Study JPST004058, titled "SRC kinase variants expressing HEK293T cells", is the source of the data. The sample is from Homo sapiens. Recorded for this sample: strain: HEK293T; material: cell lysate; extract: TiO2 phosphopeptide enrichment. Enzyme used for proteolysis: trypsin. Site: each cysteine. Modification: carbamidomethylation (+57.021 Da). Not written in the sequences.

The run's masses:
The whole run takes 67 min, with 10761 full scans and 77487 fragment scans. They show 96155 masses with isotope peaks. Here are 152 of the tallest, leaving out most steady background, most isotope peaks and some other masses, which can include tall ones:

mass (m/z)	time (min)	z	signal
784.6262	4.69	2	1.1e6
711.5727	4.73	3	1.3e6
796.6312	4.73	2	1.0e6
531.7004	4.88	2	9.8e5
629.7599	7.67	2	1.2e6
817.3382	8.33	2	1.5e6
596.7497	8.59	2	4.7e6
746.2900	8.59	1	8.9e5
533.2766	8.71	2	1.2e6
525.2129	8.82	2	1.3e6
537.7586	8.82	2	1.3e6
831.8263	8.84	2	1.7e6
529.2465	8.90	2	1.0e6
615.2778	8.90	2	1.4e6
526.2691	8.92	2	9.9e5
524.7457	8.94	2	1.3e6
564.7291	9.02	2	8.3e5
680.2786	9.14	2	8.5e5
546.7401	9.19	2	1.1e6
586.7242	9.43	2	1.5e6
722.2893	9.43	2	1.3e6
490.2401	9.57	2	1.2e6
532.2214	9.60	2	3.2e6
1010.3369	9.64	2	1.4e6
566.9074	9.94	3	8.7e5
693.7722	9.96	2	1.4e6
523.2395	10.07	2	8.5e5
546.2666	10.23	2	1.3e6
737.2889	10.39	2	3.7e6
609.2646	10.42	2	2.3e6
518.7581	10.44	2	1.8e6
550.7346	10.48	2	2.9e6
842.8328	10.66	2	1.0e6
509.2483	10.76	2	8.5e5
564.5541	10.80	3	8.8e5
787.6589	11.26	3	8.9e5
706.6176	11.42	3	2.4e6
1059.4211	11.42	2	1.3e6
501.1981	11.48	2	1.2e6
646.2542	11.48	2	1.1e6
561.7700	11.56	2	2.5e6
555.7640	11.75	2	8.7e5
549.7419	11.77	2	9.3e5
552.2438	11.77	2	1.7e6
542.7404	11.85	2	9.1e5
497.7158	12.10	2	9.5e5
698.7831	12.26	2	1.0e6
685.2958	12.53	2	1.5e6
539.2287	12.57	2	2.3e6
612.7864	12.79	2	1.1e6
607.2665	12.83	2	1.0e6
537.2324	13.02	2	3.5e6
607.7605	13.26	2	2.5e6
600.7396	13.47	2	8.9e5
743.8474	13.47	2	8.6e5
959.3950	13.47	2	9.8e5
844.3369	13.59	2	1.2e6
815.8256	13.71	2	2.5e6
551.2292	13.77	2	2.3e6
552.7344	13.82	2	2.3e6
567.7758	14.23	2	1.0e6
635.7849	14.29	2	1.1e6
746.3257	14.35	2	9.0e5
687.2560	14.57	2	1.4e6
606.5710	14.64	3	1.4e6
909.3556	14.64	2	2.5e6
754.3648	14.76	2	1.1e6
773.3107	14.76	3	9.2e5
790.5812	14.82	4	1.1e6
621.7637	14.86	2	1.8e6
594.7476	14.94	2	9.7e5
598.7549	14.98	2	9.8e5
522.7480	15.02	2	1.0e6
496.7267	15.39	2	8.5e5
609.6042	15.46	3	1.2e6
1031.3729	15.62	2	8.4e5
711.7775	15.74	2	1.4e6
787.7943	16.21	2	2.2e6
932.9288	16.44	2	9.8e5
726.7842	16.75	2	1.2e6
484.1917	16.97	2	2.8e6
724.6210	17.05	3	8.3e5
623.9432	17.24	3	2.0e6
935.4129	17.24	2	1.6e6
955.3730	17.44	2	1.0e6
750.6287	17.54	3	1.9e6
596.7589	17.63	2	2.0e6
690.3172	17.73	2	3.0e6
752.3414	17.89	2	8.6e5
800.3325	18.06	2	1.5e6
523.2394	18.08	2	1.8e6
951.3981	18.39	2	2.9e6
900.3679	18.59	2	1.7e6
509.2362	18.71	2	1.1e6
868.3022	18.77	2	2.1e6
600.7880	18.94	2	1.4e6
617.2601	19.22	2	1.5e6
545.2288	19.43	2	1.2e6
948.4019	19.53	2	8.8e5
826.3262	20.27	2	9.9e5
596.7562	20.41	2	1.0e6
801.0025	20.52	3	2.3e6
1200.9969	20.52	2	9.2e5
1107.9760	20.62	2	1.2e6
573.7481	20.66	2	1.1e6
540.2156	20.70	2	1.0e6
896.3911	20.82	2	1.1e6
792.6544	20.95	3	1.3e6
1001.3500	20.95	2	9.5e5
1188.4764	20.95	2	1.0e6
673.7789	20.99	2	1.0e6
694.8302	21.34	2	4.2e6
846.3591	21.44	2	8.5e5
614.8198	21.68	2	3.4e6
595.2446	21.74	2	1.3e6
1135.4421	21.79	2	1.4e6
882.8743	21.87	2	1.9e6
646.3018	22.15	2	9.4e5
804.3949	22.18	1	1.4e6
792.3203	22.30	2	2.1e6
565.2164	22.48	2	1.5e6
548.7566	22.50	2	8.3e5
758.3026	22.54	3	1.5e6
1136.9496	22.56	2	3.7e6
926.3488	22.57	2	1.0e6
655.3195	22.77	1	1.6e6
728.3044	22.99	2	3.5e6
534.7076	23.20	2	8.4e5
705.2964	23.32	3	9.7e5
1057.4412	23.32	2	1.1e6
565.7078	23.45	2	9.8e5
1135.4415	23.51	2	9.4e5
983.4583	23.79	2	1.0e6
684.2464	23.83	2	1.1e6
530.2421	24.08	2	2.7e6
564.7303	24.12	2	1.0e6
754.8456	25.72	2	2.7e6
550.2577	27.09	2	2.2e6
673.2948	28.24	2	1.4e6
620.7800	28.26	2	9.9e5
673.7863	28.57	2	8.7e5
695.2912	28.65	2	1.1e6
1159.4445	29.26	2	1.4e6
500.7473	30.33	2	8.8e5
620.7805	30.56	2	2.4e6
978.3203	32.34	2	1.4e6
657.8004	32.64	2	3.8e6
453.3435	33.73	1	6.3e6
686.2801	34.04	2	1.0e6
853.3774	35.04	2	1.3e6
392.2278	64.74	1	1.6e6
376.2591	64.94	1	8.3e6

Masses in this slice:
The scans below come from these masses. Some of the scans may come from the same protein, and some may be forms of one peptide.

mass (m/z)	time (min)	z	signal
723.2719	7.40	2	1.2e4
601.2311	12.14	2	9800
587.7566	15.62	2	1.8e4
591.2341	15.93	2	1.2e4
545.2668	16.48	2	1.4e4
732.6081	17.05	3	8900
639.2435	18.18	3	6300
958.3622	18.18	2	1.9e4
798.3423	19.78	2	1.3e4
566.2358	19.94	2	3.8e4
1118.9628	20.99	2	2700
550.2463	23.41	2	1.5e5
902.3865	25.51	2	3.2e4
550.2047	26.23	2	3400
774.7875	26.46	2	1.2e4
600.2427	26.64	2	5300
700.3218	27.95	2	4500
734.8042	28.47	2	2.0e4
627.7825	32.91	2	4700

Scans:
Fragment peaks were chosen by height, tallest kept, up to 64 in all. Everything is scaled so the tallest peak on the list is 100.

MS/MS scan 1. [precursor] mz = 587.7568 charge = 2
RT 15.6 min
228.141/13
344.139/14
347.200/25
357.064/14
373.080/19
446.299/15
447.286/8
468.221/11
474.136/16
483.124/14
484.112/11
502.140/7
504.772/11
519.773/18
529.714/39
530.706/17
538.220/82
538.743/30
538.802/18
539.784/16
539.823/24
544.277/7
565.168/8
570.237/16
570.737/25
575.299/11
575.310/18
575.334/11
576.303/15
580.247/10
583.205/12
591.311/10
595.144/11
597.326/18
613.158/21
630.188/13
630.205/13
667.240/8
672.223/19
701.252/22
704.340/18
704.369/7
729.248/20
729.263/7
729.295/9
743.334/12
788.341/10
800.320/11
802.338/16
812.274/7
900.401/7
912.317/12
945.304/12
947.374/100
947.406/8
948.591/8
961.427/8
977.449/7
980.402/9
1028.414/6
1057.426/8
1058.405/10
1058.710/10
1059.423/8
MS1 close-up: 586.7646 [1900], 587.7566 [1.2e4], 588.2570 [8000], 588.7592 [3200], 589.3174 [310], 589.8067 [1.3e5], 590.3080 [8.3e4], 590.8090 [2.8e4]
Possible peptides: {"VQY[Phospho]EEVAEK": "very strong"}
Fragment matches: 947.374 (y7); 538.220 (y8++); 529.714 (y8-NH3++); 701.252 (a5); 729.248 (b5); 704.340 (y6); 575.299 (y5); 1058.405 (y8-NH3); 1057.426 (y8-H2O); 1028.414 (b8)

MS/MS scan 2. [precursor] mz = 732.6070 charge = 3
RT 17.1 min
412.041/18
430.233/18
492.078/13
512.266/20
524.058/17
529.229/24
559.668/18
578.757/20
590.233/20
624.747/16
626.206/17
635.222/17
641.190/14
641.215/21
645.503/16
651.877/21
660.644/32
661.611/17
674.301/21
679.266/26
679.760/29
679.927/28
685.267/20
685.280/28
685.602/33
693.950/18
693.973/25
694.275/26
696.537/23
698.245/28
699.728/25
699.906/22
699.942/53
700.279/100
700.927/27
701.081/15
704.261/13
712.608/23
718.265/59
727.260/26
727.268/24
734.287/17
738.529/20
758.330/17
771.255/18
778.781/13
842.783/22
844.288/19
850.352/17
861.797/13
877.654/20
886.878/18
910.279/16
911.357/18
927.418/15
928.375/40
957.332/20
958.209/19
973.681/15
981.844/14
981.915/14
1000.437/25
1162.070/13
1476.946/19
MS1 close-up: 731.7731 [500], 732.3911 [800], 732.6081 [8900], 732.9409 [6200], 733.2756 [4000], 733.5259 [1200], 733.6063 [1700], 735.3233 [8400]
Possible peptides: none found

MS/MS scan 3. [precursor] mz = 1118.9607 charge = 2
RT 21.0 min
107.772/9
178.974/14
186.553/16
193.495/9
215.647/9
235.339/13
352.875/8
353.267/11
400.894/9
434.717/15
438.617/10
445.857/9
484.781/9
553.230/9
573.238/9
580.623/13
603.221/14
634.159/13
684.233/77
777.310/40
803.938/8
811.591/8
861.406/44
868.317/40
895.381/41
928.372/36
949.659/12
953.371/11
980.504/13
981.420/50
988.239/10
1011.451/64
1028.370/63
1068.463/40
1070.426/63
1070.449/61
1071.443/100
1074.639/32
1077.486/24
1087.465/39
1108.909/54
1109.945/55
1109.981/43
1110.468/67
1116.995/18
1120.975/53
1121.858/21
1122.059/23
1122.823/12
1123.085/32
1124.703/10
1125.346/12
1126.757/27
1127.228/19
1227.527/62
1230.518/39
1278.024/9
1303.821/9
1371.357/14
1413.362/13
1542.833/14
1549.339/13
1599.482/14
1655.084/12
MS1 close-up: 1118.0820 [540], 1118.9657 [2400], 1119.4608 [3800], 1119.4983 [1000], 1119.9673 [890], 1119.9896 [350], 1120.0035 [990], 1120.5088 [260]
Possible peptides: {"TGGPAY[Phospho]GPSSDVSTASETESEK": "weak"}
Fragment matches: 684.233 (b7); 1110.468 (prec-NH3++); 1109.945 (prec-H2O++); 981.420 (y9); 1068.463 (y10); 868.317 (b9)

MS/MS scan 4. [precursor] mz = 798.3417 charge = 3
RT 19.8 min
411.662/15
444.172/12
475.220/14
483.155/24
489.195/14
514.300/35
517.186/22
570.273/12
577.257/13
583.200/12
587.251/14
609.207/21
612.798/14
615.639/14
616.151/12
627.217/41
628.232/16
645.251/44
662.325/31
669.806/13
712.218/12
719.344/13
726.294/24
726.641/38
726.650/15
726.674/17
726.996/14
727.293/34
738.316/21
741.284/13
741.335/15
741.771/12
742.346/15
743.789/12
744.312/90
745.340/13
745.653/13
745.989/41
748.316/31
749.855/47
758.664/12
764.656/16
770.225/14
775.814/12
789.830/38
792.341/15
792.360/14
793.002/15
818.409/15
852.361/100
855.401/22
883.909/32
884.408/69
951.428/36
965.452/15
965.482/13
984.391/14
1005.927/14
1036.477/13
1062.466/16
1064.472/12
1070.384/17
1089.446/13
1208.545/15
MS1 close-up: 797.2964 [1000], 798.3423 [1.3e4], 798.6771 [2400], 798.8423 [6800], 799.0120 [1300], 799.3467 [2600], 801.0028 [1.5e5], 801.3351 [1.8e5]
Possible peptides: {"TGGPAY[Phospho]GPSSDVSTASETESEKR": "strong"}
Fragment matches: 627.217 (b6); 883.909 (y17++); 662.325 (y12++); 855.401 (y16++); 609.207 (b6-H2O); 1070.384 (b11); 764.656 (y22+++); 792.341 (prec-H2O+++); 965.452 (y8); 726.650 (y20+++); 612.798 (y11++); 745.653 (y21+++); 1036.477 (y9)

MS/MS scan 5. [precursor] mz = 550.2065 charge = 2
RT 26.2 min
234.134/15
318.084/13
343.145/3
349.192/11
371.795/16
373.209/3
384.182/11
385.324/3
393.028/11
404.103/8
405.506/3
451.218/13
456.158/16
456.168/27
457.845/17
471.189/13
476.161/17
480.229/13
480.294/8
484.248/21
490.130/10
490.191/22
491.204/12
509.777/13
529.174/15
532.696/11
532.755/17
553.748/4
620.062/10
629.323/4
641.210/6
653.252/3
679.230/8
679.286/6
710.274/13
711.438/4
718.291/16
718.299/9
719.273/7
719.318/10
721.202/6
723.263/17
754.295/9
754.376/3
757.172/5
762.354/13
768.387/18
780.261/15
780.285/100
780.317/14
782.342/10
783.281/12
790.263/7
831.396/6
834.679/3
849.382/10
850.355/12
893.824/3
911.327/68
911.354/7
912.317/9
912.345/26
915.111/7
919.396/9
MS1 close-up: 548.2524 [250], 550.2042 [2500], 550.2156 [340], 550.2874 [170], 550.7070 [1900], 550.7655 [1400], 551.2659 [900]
Possible peptides: {"STMGY[Phospho]MMAK": "very strong"}
Fragment matches: 780.285 (y6); 911.327 (y7); 456.168 (y7++); 723.263 (y5); 480.229 (y4); 349.192 (y3)

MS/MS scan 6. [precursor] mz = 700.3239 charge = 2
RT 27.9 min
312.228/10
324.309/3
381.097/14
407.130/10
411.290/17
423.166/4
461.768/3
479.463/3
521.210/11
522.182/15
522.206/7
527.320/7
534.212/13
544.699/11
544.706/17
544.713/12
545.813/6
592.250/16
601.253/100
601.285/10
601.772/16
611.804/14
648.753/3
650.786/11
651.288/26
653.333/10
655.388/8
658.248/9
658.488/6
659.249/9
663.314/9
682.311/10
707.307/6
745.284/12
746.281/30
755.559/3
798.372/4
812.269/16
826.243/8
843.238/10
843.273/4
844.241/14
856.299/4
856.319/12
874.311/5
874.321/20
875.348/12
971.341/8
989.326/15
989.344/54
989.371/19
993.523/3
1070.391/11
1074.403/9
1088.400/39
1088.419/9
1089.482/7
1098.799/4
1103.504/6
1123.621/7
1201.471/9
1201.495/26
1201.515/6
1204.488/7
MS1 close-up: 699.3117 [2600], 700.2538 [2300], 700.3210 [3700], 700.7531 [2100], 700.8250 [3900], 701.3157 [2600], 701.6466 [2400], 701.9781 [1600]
Possible peptides: {"VVIVDESHY[Phospho]MK": "very strong"}
Fragment matches: 601.253 (y9++); 989.344 (y7); 1201.495 (y9); 874.321 (y6); 411.290 (b4); 592.250 (y9-H2O++); 544.713 (y8++); 745.284 (y5); 650.786 (y10++); 1070.391 (y8-H2O); 312.228 (b3); 658.248 (y4); 1088.419 (y8); 971.341 (y7-H2O); 856.299 (y6-H2O)

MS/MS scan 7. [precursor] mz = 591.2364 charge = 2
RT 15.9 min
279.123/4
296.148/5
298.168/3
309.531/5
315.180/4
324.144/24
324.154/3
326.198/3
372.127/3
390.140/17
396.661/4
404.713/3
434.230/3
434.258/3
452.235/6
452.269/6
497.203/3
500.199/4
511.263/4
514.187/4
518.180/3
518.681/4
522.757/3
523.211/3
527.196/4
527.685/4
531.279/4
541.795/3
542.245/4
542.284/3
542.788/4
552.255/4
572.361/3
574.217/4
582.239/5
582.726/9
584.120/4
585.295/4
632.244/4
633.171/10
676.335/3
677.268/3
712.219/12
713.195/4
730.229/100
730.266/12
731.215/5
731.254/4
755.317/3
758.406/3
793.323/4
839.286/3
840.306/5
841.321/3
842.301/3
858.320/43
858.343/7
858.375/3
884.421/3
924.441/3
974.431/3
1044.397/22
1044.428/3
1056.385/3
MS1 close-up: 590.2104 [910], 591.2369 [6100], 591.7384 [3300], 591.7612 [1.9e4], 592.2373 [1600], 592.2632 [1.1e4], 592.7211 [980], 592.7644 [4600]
Possible peptides: {"HWKPY[Phospho]Y[Phospho]K": "very strong"}
Fragment matches: 730.229 (y4); 858.320 (y5); 324.144 (b2); 1044.397 (y6); 390.140 (y2); 633.171 (y3); 582.726 (prec-NH3++); 452.235 (b3); 296.148 (a2); 396.661 (b5++); 514.187 (y6-NH3++); 531.279 (b4-H2O); 584.120 (int(PY[Phospho]Y[Phospho])); 542.245 (prec-H3PO4++); 315.180 (int(WK)); 713.195 (y4-NH3); 518.180 (b6++); 434.230 (b3-H2O)

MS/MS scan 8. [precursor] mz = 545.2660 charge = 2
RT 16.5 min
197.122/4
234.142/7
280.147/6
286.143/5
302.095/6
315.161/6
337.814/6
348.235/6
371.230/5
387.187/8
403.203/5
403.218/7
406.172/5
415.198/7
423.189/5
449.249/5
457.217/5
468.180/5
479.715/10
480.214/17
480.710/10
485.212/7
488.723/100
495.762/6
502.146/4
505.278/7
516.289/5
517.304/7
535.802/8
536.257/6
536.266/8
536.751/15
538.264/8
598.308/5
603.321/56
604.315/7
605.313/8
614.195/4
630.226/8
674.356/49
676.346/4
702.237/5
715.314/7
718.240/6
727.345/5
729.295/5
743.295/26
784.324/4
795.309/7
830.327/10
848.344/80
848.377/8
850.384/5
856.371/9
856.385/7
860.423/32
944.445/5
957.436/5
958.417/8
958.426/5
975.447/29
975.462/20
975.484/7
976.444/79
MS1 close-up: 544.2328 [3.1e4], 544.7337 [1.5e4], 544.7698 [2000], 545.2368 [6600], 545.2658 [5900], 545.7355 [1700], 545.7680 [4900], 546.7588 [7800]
Possible peptides: {"IKY[Phospho]EELSK": "very strong"}
Fragment matches: 488.723 (y7++); 848.344 (y6); 976.444 (y7); 743.295 (b5); 480.214 (y7-NH3++); 536.751 (prec-NH3++); 830.327 (y6-H2O); 479.715 (y7-H2O++); 605.313 (y5); 485.212 (b3); 234.142 (y2); 856.385 (b6); 536.257 (prec-H2O++); 468.180 (b3-NH3); 457.217 (a3); 958.426 (y7-H2O)
Looks chimeric with: LDGEASINNR/2 at m/z 544.77, with 403.203 (y3); 516.289 (y4); 603.321 (y5); 674.356 (y6); 860.423 (y8); 975.447 (y9)

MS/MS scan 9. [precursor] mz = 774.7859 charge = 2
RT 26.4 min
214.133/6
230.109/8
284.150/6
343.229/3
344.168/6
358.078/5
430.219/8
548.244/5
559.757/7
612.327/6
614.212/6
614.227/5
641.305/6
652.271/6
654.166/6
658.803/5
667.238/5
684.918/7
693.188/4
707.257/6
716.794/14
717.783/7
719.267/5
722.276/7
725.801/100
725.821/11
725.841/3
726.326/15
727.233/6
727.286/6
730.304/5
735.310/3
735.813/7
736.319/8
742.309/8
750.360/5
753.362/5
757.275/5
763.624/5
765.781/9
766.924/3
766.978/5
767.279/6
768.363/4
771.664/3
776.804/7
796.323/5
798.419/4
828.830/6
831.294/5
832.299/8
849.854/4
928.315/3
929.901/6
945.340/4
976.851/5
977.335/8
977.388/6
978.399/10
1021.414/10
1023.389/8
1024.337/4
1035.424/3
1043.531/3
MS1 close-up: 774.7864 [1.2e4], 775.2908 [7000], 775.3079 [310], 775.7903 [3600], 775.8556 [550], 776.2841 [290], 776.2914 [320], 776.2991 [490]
Possible peptides: {"RGS[Phospho]FSSENY[Phospho]WR": "weak", "RGSFS[Phospho]SENY[Phospho]WR": "very weak", "RGSFSS[Phospho]ENY[Phospho]WR": "very weak"}
Fragment matches, assuming the first: 725.801 (prec-H3PO4++); 765.781 (prec-H2O++); 430.219 (b4-H3PO4); 344.168 (y2-NH3); 214.133 (b2); 831.294 (b7); 945.340 (b8); 928.315 (b8-NH3)

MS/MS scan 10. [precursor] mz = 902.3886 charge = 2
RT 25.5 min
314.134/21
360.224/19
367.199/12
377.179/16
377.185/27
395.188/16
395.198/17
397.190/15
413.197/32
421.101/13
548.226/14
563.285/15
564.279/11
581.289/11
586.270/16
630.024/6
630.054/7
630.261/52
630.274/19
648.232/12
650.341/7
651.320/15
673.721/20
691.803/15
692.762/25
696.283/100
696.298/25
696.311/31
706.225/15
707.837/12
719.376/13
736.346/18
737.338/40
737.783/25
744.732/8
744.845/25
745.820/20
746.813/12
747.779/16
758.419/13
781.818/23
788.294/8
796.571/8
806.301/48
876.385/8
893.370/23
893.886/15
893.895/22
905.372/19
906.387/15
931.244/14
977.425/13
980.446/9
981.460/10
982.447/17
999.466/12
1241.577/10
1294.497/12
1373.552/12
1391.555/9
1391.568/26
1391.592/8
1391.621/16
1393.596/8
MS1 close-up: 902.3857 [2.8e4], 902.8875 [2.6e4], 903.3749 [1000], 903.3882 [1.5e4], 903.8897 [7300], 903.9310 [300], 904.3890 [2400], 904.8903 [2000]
Possible peptides: {"EPSVPASCAVSATY[Phospho]ER": "strong"}
Fragment matches: 696.283 (y12++); 806.301 (y6); 413.197 (b4); 1391.568 (y12); 893.370 (prec-H2O++); 314.134 (b3); 745.820 (y13++); 905.372 (y7); 395.188 (b4-H2O); 893.886 (prec-NH3++); 563.285 (b6-H2O); 1294.497 (y11); 648.232 (y4); 1373.552 (y12-H2O); 581.289 (b6); 980.446 (b10-H2O); 788.294 (y6-H2O)

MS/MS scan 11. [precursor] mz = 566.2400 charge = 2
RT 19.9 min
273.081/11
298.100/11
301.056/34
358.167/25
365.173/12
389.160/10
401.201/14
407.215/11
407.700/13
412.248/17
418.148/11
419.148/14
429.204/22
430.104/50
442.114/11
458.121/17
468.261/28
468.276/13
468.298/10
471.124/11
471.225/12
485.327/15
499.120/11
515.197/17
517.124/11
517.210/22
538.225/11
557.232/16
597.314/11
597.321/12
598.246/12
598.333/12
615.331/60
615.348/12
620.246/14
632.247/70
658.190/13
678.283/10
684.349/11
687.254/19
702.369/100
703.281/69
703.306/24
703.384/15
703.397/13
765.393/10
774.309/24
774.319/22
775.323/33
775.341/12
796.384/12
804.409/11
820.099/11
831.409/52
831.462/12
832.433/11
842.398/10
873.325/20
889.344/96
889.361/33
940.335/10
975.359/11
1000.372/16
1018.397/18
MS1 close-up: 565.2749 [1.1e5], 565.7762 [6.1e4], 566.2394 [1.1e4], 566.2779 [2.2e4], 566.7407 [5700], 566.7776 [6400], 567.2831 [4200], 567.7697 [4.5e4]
Possible peptides: {"LEDAADVY[Phospho]R": "very strong"}
Fragment matches: 889.344 (y7); 632.247 (y4); 703.281 (y5); 358.167 (b3); 429.204 (b4); 517.210 (y3); 774.319 (y6); 1018.397 (y8); 557.232 (prec-H2O++); 1000.372 (y8-H2O); 401.201 (a4); 418.148 (y2)

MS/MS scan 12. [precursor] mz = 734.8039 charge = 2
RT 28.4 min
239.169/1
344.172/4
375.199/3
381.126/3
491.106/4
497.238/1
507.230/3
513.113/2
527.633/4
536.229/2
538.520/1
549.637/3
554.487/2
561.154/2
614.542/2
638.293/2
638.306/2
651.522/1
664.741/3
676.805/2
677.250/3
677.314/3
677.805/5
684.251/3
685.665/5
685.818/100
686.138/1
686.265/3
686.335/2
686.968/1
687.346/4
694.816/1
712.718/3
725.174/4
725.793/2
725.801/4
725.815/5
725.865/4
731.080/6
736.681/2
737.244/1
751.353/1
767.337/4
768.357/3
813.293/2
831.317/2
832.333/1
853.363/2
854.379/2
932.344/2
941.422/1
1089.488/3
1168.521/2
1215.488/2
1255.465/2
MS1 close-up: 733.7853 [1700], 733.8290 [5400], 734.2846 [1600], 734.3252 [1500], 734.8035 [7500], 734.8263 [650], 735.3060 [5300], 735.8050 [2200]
Possible peptides: {"RGS[Phospho]FSSENYWR": "strong", "RGSFS[Phospho]SENYWR": "very weak"}
Fragment matches, assuming the first: 685.818 (prec-H3PO4++); 725.801 (prec-H2O++); 767.337 (y5); 344.172 (y2-NH3); 507.230 (y3-NH3); 381.126 (b3); 684.251 (b6-H2O); 813.293 (b7-H2O); 854.379 (y6); 638.306 (y4); 831.317 (b7); 1255.465 (y9); 536.229 (y8-NH3++); 941.422 (y7)

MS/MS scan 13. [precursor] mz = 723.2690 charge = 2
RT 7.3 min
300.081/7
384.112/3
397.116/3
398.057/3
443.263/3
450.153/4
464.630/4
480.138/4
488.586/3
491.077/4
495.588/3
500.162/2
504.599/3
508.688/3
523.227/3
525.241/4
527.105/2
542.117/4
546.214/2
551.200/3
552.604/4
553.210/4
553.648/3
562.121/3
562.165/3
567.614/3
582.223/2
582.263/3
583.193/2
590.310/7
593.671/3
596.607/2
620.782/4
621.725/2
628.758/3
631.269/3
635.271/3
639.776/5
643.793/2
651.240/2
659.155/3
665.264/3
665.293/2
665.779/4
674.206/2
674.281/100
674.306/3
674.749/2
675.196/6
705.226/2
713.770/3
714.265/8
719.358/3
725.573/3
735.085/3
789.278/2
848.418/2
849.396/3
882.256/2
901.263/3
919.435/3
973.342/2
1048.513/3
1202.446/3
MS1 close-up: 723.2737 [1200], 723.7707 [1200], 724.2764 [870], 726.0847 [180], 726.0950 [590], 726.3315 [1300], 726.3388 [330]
Possible peptides: {"S[Phospho]DDEAEEEKGEK": "very strong"}
Fragment matches: 674.281 (prec-H3PO4++); 714.265 (prec-H2O++); 300.081 (b3-H3PO4); 590.310 (y5); 639.776 (y11++); 582.263 (y10++); 398.057 (b3); 719.358 (y6); 631.269 (y11-NH3++); 443.263 (y4-H2O); 919.435 (y8); 500.162 (b5-H3PO4); 527.105 (b4)

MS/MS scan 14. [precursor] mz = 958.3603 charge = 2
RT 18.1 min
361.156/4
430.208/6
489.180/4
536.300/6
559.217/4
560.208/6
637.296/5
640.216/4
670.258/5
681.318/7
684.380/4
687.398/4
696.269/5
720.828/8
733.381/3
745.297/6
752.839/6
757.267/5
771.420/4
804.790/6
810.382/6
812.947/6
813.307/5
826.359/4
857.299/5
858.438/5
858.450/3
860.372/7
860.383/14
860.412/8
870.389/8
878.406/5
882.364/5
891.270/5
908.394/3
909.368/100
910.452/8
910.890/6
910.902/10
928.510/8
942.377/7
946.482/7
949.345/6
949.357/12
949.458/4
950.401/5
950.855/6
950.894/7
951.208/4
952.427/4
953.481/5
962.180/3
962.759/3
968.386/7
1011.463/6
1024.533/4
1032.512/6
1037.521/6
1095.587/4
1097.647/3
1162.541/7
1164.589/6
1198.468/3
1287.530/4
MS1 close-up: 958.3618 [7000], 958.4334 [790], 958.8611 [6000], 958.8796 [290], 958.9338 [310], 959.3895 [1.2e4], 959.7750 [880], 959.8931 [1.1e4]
Possible peptides: {"AGY[Phospho]ST[Phospho]DESSSSSLHATR": "very weak", "AGY[Phospho]S[Phospho]TDESSSSSLHATR": "very weak", "AGYS[Phospho]T[Phospho]DESSSSSLHATR": "very weak", "AGY[Phospho]STDESS[Phospho]SSSLHATR": "very weak"}
Fragment matches, assuming the first: 909.368 (prec-H3PO4++); 949.357 (prec-H2O++); 1032.512 (y10); 858.438 (y8); 771.420 (y7); 684.380 (y6)

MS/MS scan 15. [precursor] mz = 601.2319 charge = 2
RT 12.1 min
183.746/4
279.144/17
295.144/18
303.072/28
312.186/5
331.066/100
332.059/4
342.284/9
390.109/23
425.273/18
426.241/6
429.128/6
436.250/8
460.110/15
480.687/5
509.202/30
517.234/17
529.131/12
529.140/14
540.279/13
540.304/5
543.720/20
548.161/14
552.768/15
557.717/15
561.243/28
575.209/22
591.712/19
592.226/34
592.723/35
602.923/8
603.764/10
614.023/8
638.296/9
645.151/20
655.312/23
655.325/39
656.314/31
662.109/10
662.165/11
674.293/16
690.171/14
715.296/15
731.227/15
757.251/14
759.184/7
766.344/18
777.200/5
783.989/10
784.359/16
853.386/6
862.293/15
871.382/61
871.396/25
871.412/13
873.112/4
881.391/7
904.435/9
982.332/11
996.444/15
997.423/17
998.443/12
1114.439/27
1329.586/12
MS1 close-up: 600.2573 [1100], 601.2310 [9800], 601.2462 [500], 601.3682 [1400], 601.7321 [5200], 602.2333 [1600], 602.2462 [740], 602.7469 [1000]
Possible peptides: {"SY[Phospho]SEDDIHR": "very strong"}
Fragment matches: 331.066 (b2); 592.723 (prec-NH3++); 592.226 (prec-H2O++); 303.072 (a2); 1114.439 (y8); 871.396 (y7); 390.109 (a3); 655.312 (y5); 766.344 (y6-H2O); 784.359 (y6); 557.717 (y8++); 460.110 (int(Y[Phospho]SE)); 540.279 (y4); 529.131 (b4-H2O); 662.165 (b5); 638.296 (y5-NH3); 759.184 (b6-H2O); 853.386 (y7-H2O); 777.200 (b6)

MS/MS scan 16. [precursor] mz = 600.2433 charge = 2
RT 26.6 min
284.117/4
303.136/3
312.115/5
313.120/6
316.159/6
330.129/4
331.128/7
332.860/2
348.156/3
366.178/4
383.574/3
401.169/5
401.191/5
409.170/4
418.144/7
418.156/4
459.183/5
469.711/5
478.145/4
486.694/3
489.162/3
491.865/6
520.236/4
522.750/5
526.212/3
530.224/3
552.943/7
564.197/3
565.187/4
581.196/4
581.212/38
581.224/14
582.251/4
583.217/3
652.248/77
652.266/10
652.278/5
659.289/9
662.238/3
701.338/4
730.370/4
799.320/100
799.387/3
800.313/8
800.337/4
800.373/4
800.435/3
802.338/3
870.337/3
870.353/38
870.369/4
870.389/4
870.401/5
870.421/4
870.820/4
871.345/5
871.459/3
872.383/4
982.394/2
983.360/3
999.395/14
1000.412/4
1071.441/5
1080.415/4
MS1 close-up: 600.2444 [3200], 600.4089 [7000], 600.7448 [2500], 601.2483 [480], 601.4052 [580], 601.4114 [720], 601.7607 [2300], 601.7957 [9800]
Possible peptides: {"EAEAFAYY[Phospho]R": "strong", "EAEAFAY[Phospho]YR": "very weak"}
Fragment matches, assuming the first: 799.320 (y5); 652.248 (y4); 870.353 (y6); 581.212 (y3); 999.395 (y7); 418.144 (y2); 401.169 (b4); 330.129 (b3); 348.156 (int(EAF)); 530.224 (b5-H2O)

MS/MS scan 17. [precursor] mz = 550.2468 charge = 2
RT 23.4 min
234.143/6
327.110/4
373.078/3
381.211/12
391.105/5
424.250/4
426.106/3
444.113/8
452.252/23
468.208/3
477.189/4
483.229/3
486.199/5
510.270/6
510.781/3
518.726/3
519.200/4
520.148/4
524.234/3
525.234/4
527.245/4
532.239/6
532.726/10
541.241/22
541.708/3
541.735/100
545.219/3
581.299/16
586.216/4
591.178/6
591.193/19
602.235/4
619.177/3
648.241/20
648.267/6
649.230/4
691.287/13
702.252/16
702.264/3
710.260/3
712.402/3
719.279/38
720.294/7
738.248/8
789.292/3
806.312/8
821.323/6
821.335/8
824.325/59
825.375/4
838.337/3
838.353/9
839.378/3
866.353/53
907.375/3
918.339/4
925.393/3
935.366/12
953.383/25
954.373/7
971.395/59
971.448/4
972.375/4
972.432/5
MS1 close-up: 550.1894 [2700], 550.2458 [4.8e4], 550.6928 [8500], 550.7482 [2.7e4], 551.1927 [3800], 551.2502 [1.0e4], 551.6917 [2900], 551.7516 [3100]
Possible peptides: {"KFY[Phospho]EAFSK": "very strong"}
Fragment matches: 541.735 (prec-NH3++); 824.325 (y6); 971.395 (y7); 866.353 (b6); 719.279 (b5); 953.383 (b7); 452.252 (y4); 541.241 (prec-H2O++); 648.241 (b4); 702.252 (b5-NH3); 581.299 (y5); 691.287 (a5); 381.211 (y3); 935.366 (b7-H2O); 838.353 (a6); 444.113 (int(Y[Phospho]EA)); 806.312 (y6-H2O); 954.373 (y7-NH3); 234.143 (y2); 391.105 (int(FY[Phospho])); 486.199 (y7++); 519.200 (b3); 477.189 (b7++); 520.148 (int(FY[Phospho]E)); 373.078 (int(Y[Phospho]E)); 426.106 (int(Y[Phospho]EA-H2O))

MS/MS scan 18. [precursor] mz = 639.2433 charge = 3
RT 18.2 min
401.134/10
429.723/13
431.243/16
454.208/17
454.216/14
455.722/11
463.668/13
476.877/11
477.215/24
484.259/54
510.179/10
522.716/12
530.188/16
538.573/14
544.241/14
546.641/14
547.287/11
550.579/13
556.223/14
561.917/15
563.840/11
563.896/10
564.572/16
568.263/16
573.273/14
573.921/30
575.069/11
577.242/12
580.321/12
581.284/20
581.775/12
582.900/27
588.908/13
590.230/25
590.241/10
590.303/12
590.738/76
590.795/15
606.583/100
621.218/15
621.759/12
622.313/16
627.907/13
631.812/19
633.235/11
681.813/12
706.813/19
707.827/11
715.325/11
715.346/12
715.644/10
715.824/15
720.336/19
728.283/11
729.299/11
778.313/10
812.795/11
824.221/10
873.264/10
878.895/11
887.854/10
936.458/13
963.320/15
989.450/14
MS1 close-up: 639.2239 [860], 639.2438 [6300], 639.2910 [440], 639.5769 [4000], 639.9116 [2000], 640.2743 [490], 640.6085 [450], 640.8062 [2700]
Possible peptides: {"AGYS[Phospho]T[Phospho]DESSSSSLHATR": "very weak", "AGYS[Phospho]TDES[Phospho]SSSSLHATR": "very weak", "AGYS[Phospho]TDESS[Phospho]SSSLHATR": "very weak", "AGY[Phospho]STDESS[Phospho]SSSLHATR": "very weak"}
Fragment matches, assuming the first: 606.583 (prec-H3PO4+++); 484.259 (y4); 581.284 (y11++); 429.723 (y8++); 580.321 (y5-NH3); 633.235 (prec-H2O+++); 812.795 (y14++); 729.299 (y13++); 873.264 (b8-H3PO4)

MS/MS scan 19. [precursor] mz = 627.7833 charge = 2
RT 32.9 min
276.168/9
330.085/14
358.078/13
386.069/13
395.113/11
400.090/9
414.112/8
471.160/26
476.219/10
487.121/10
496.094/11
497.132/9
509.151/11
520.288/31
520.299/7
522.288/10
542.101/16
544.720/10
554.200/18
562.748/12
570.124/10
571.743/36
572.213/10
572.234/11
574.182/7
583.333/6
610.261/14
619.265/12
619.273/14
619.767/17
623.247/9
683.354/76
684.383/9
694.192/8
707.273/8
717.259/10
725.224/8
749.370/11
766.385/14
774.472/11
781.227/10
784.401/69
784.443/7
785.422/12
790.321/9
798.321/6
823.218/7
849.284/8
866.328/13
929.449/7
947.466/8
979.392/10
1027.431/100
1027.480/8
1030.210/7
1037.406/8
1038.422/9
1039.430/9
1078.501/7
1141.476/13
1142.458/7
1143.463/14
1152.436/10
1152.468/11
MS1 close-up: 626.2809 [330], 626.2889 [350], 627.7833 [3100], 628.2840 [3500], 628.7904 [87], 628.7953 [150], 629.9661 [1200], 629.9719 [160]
Possible peptides: {"INY[Phospho]TYMLTR": "very strong"}
Fragment matches: 1027.431 (y7); 683.354 (y5); 784.401 (y6); 520.288 (y4); 471.160 (b3); 554.200 (b4-H2O); 766.385 (y6-H2O); 619.273 (prec-NH3++); 330.085 (int(NY[Phospho]-CO)); 866.328 (b6); 1141.476 (y8); 358.078 (int(NY[Phospho])); 572.213 (b4); 979.392 (b7); 717.259 (b5-H2O); 276.168 (y2); 849.284 (b6-NH3)

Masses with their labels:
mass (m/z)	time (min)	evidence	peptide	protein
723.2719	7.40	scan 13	S[Phospho]DDEAEEEKGEK	HSP90AB1 (or a close relative)
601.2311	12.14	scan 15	SY[Phospho]SEDDIHR	YTHDF2 (or a close relative)
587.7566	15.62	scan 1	VQY[Phospho]EEVAEK	VPS52
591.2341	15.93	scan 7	HWKPY[Phospho]Y[Phospho]K	HEXIM1
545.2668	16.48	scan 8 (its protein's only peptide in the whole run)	IKY[Phospho]EELSK	CCDC102A (rests on one peptide)
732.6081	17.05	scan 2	no label	-
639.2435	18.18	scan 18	AGYS[Phospho]T[Phospho]DESSSSSLHATR (only a guess)	FXR2, if the peptide is right
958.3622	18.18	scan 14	AGY[Phospho]ST[Phospho]DESSSSSLHATR (only a guess)	FXR2, if the peptide is right
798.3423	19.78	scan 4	TGGPAY[Phospho]GPSSDVSTASETESEKR	FXR2
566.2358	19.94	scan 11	LEDAADVY[Phospho]R	NAA15
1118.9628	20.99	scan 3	TGGPAY[Phospho]GPSSDVSTASETESEK (uncertain)	FXR2, if the peptide is right
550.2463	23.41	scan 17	KFY[Phospho]EAFSK	HSP90AB1
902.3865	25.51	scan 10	EPSVPASCAVSATY[Phospho]ER	LARP4B
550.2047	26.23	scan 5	STMGY[Phospho]MMAK	HSP90AB1 (or a close relative)
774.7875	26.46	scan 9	RGS[Phospho]FSSENY[Phospho]WR (site uncertain)	ALKBH5
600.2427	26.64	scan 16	EAEAFAYY[Phospho]R (site uncertain)	MGA
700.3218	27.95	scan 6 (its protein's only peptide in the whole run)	VVIVDESHY[Phospho]MK	ZRANB3 (rests on one peptide)
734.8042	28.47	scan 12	RGS[Phospho]FSSENYWR (site uncertain)	ALKBH5
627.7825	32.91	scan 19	INY[Phospho]TYMLTR	NKRF

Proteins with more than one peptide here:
- Scans 5, 13 and 17: 3 peptides of Heat shock protein HSP 90-beta (HSP90AB1, P08238). These scans cover residues 226-237, 428-435 and 615-623 of its 724 residues. 2 of the peptides could also come from a close relative.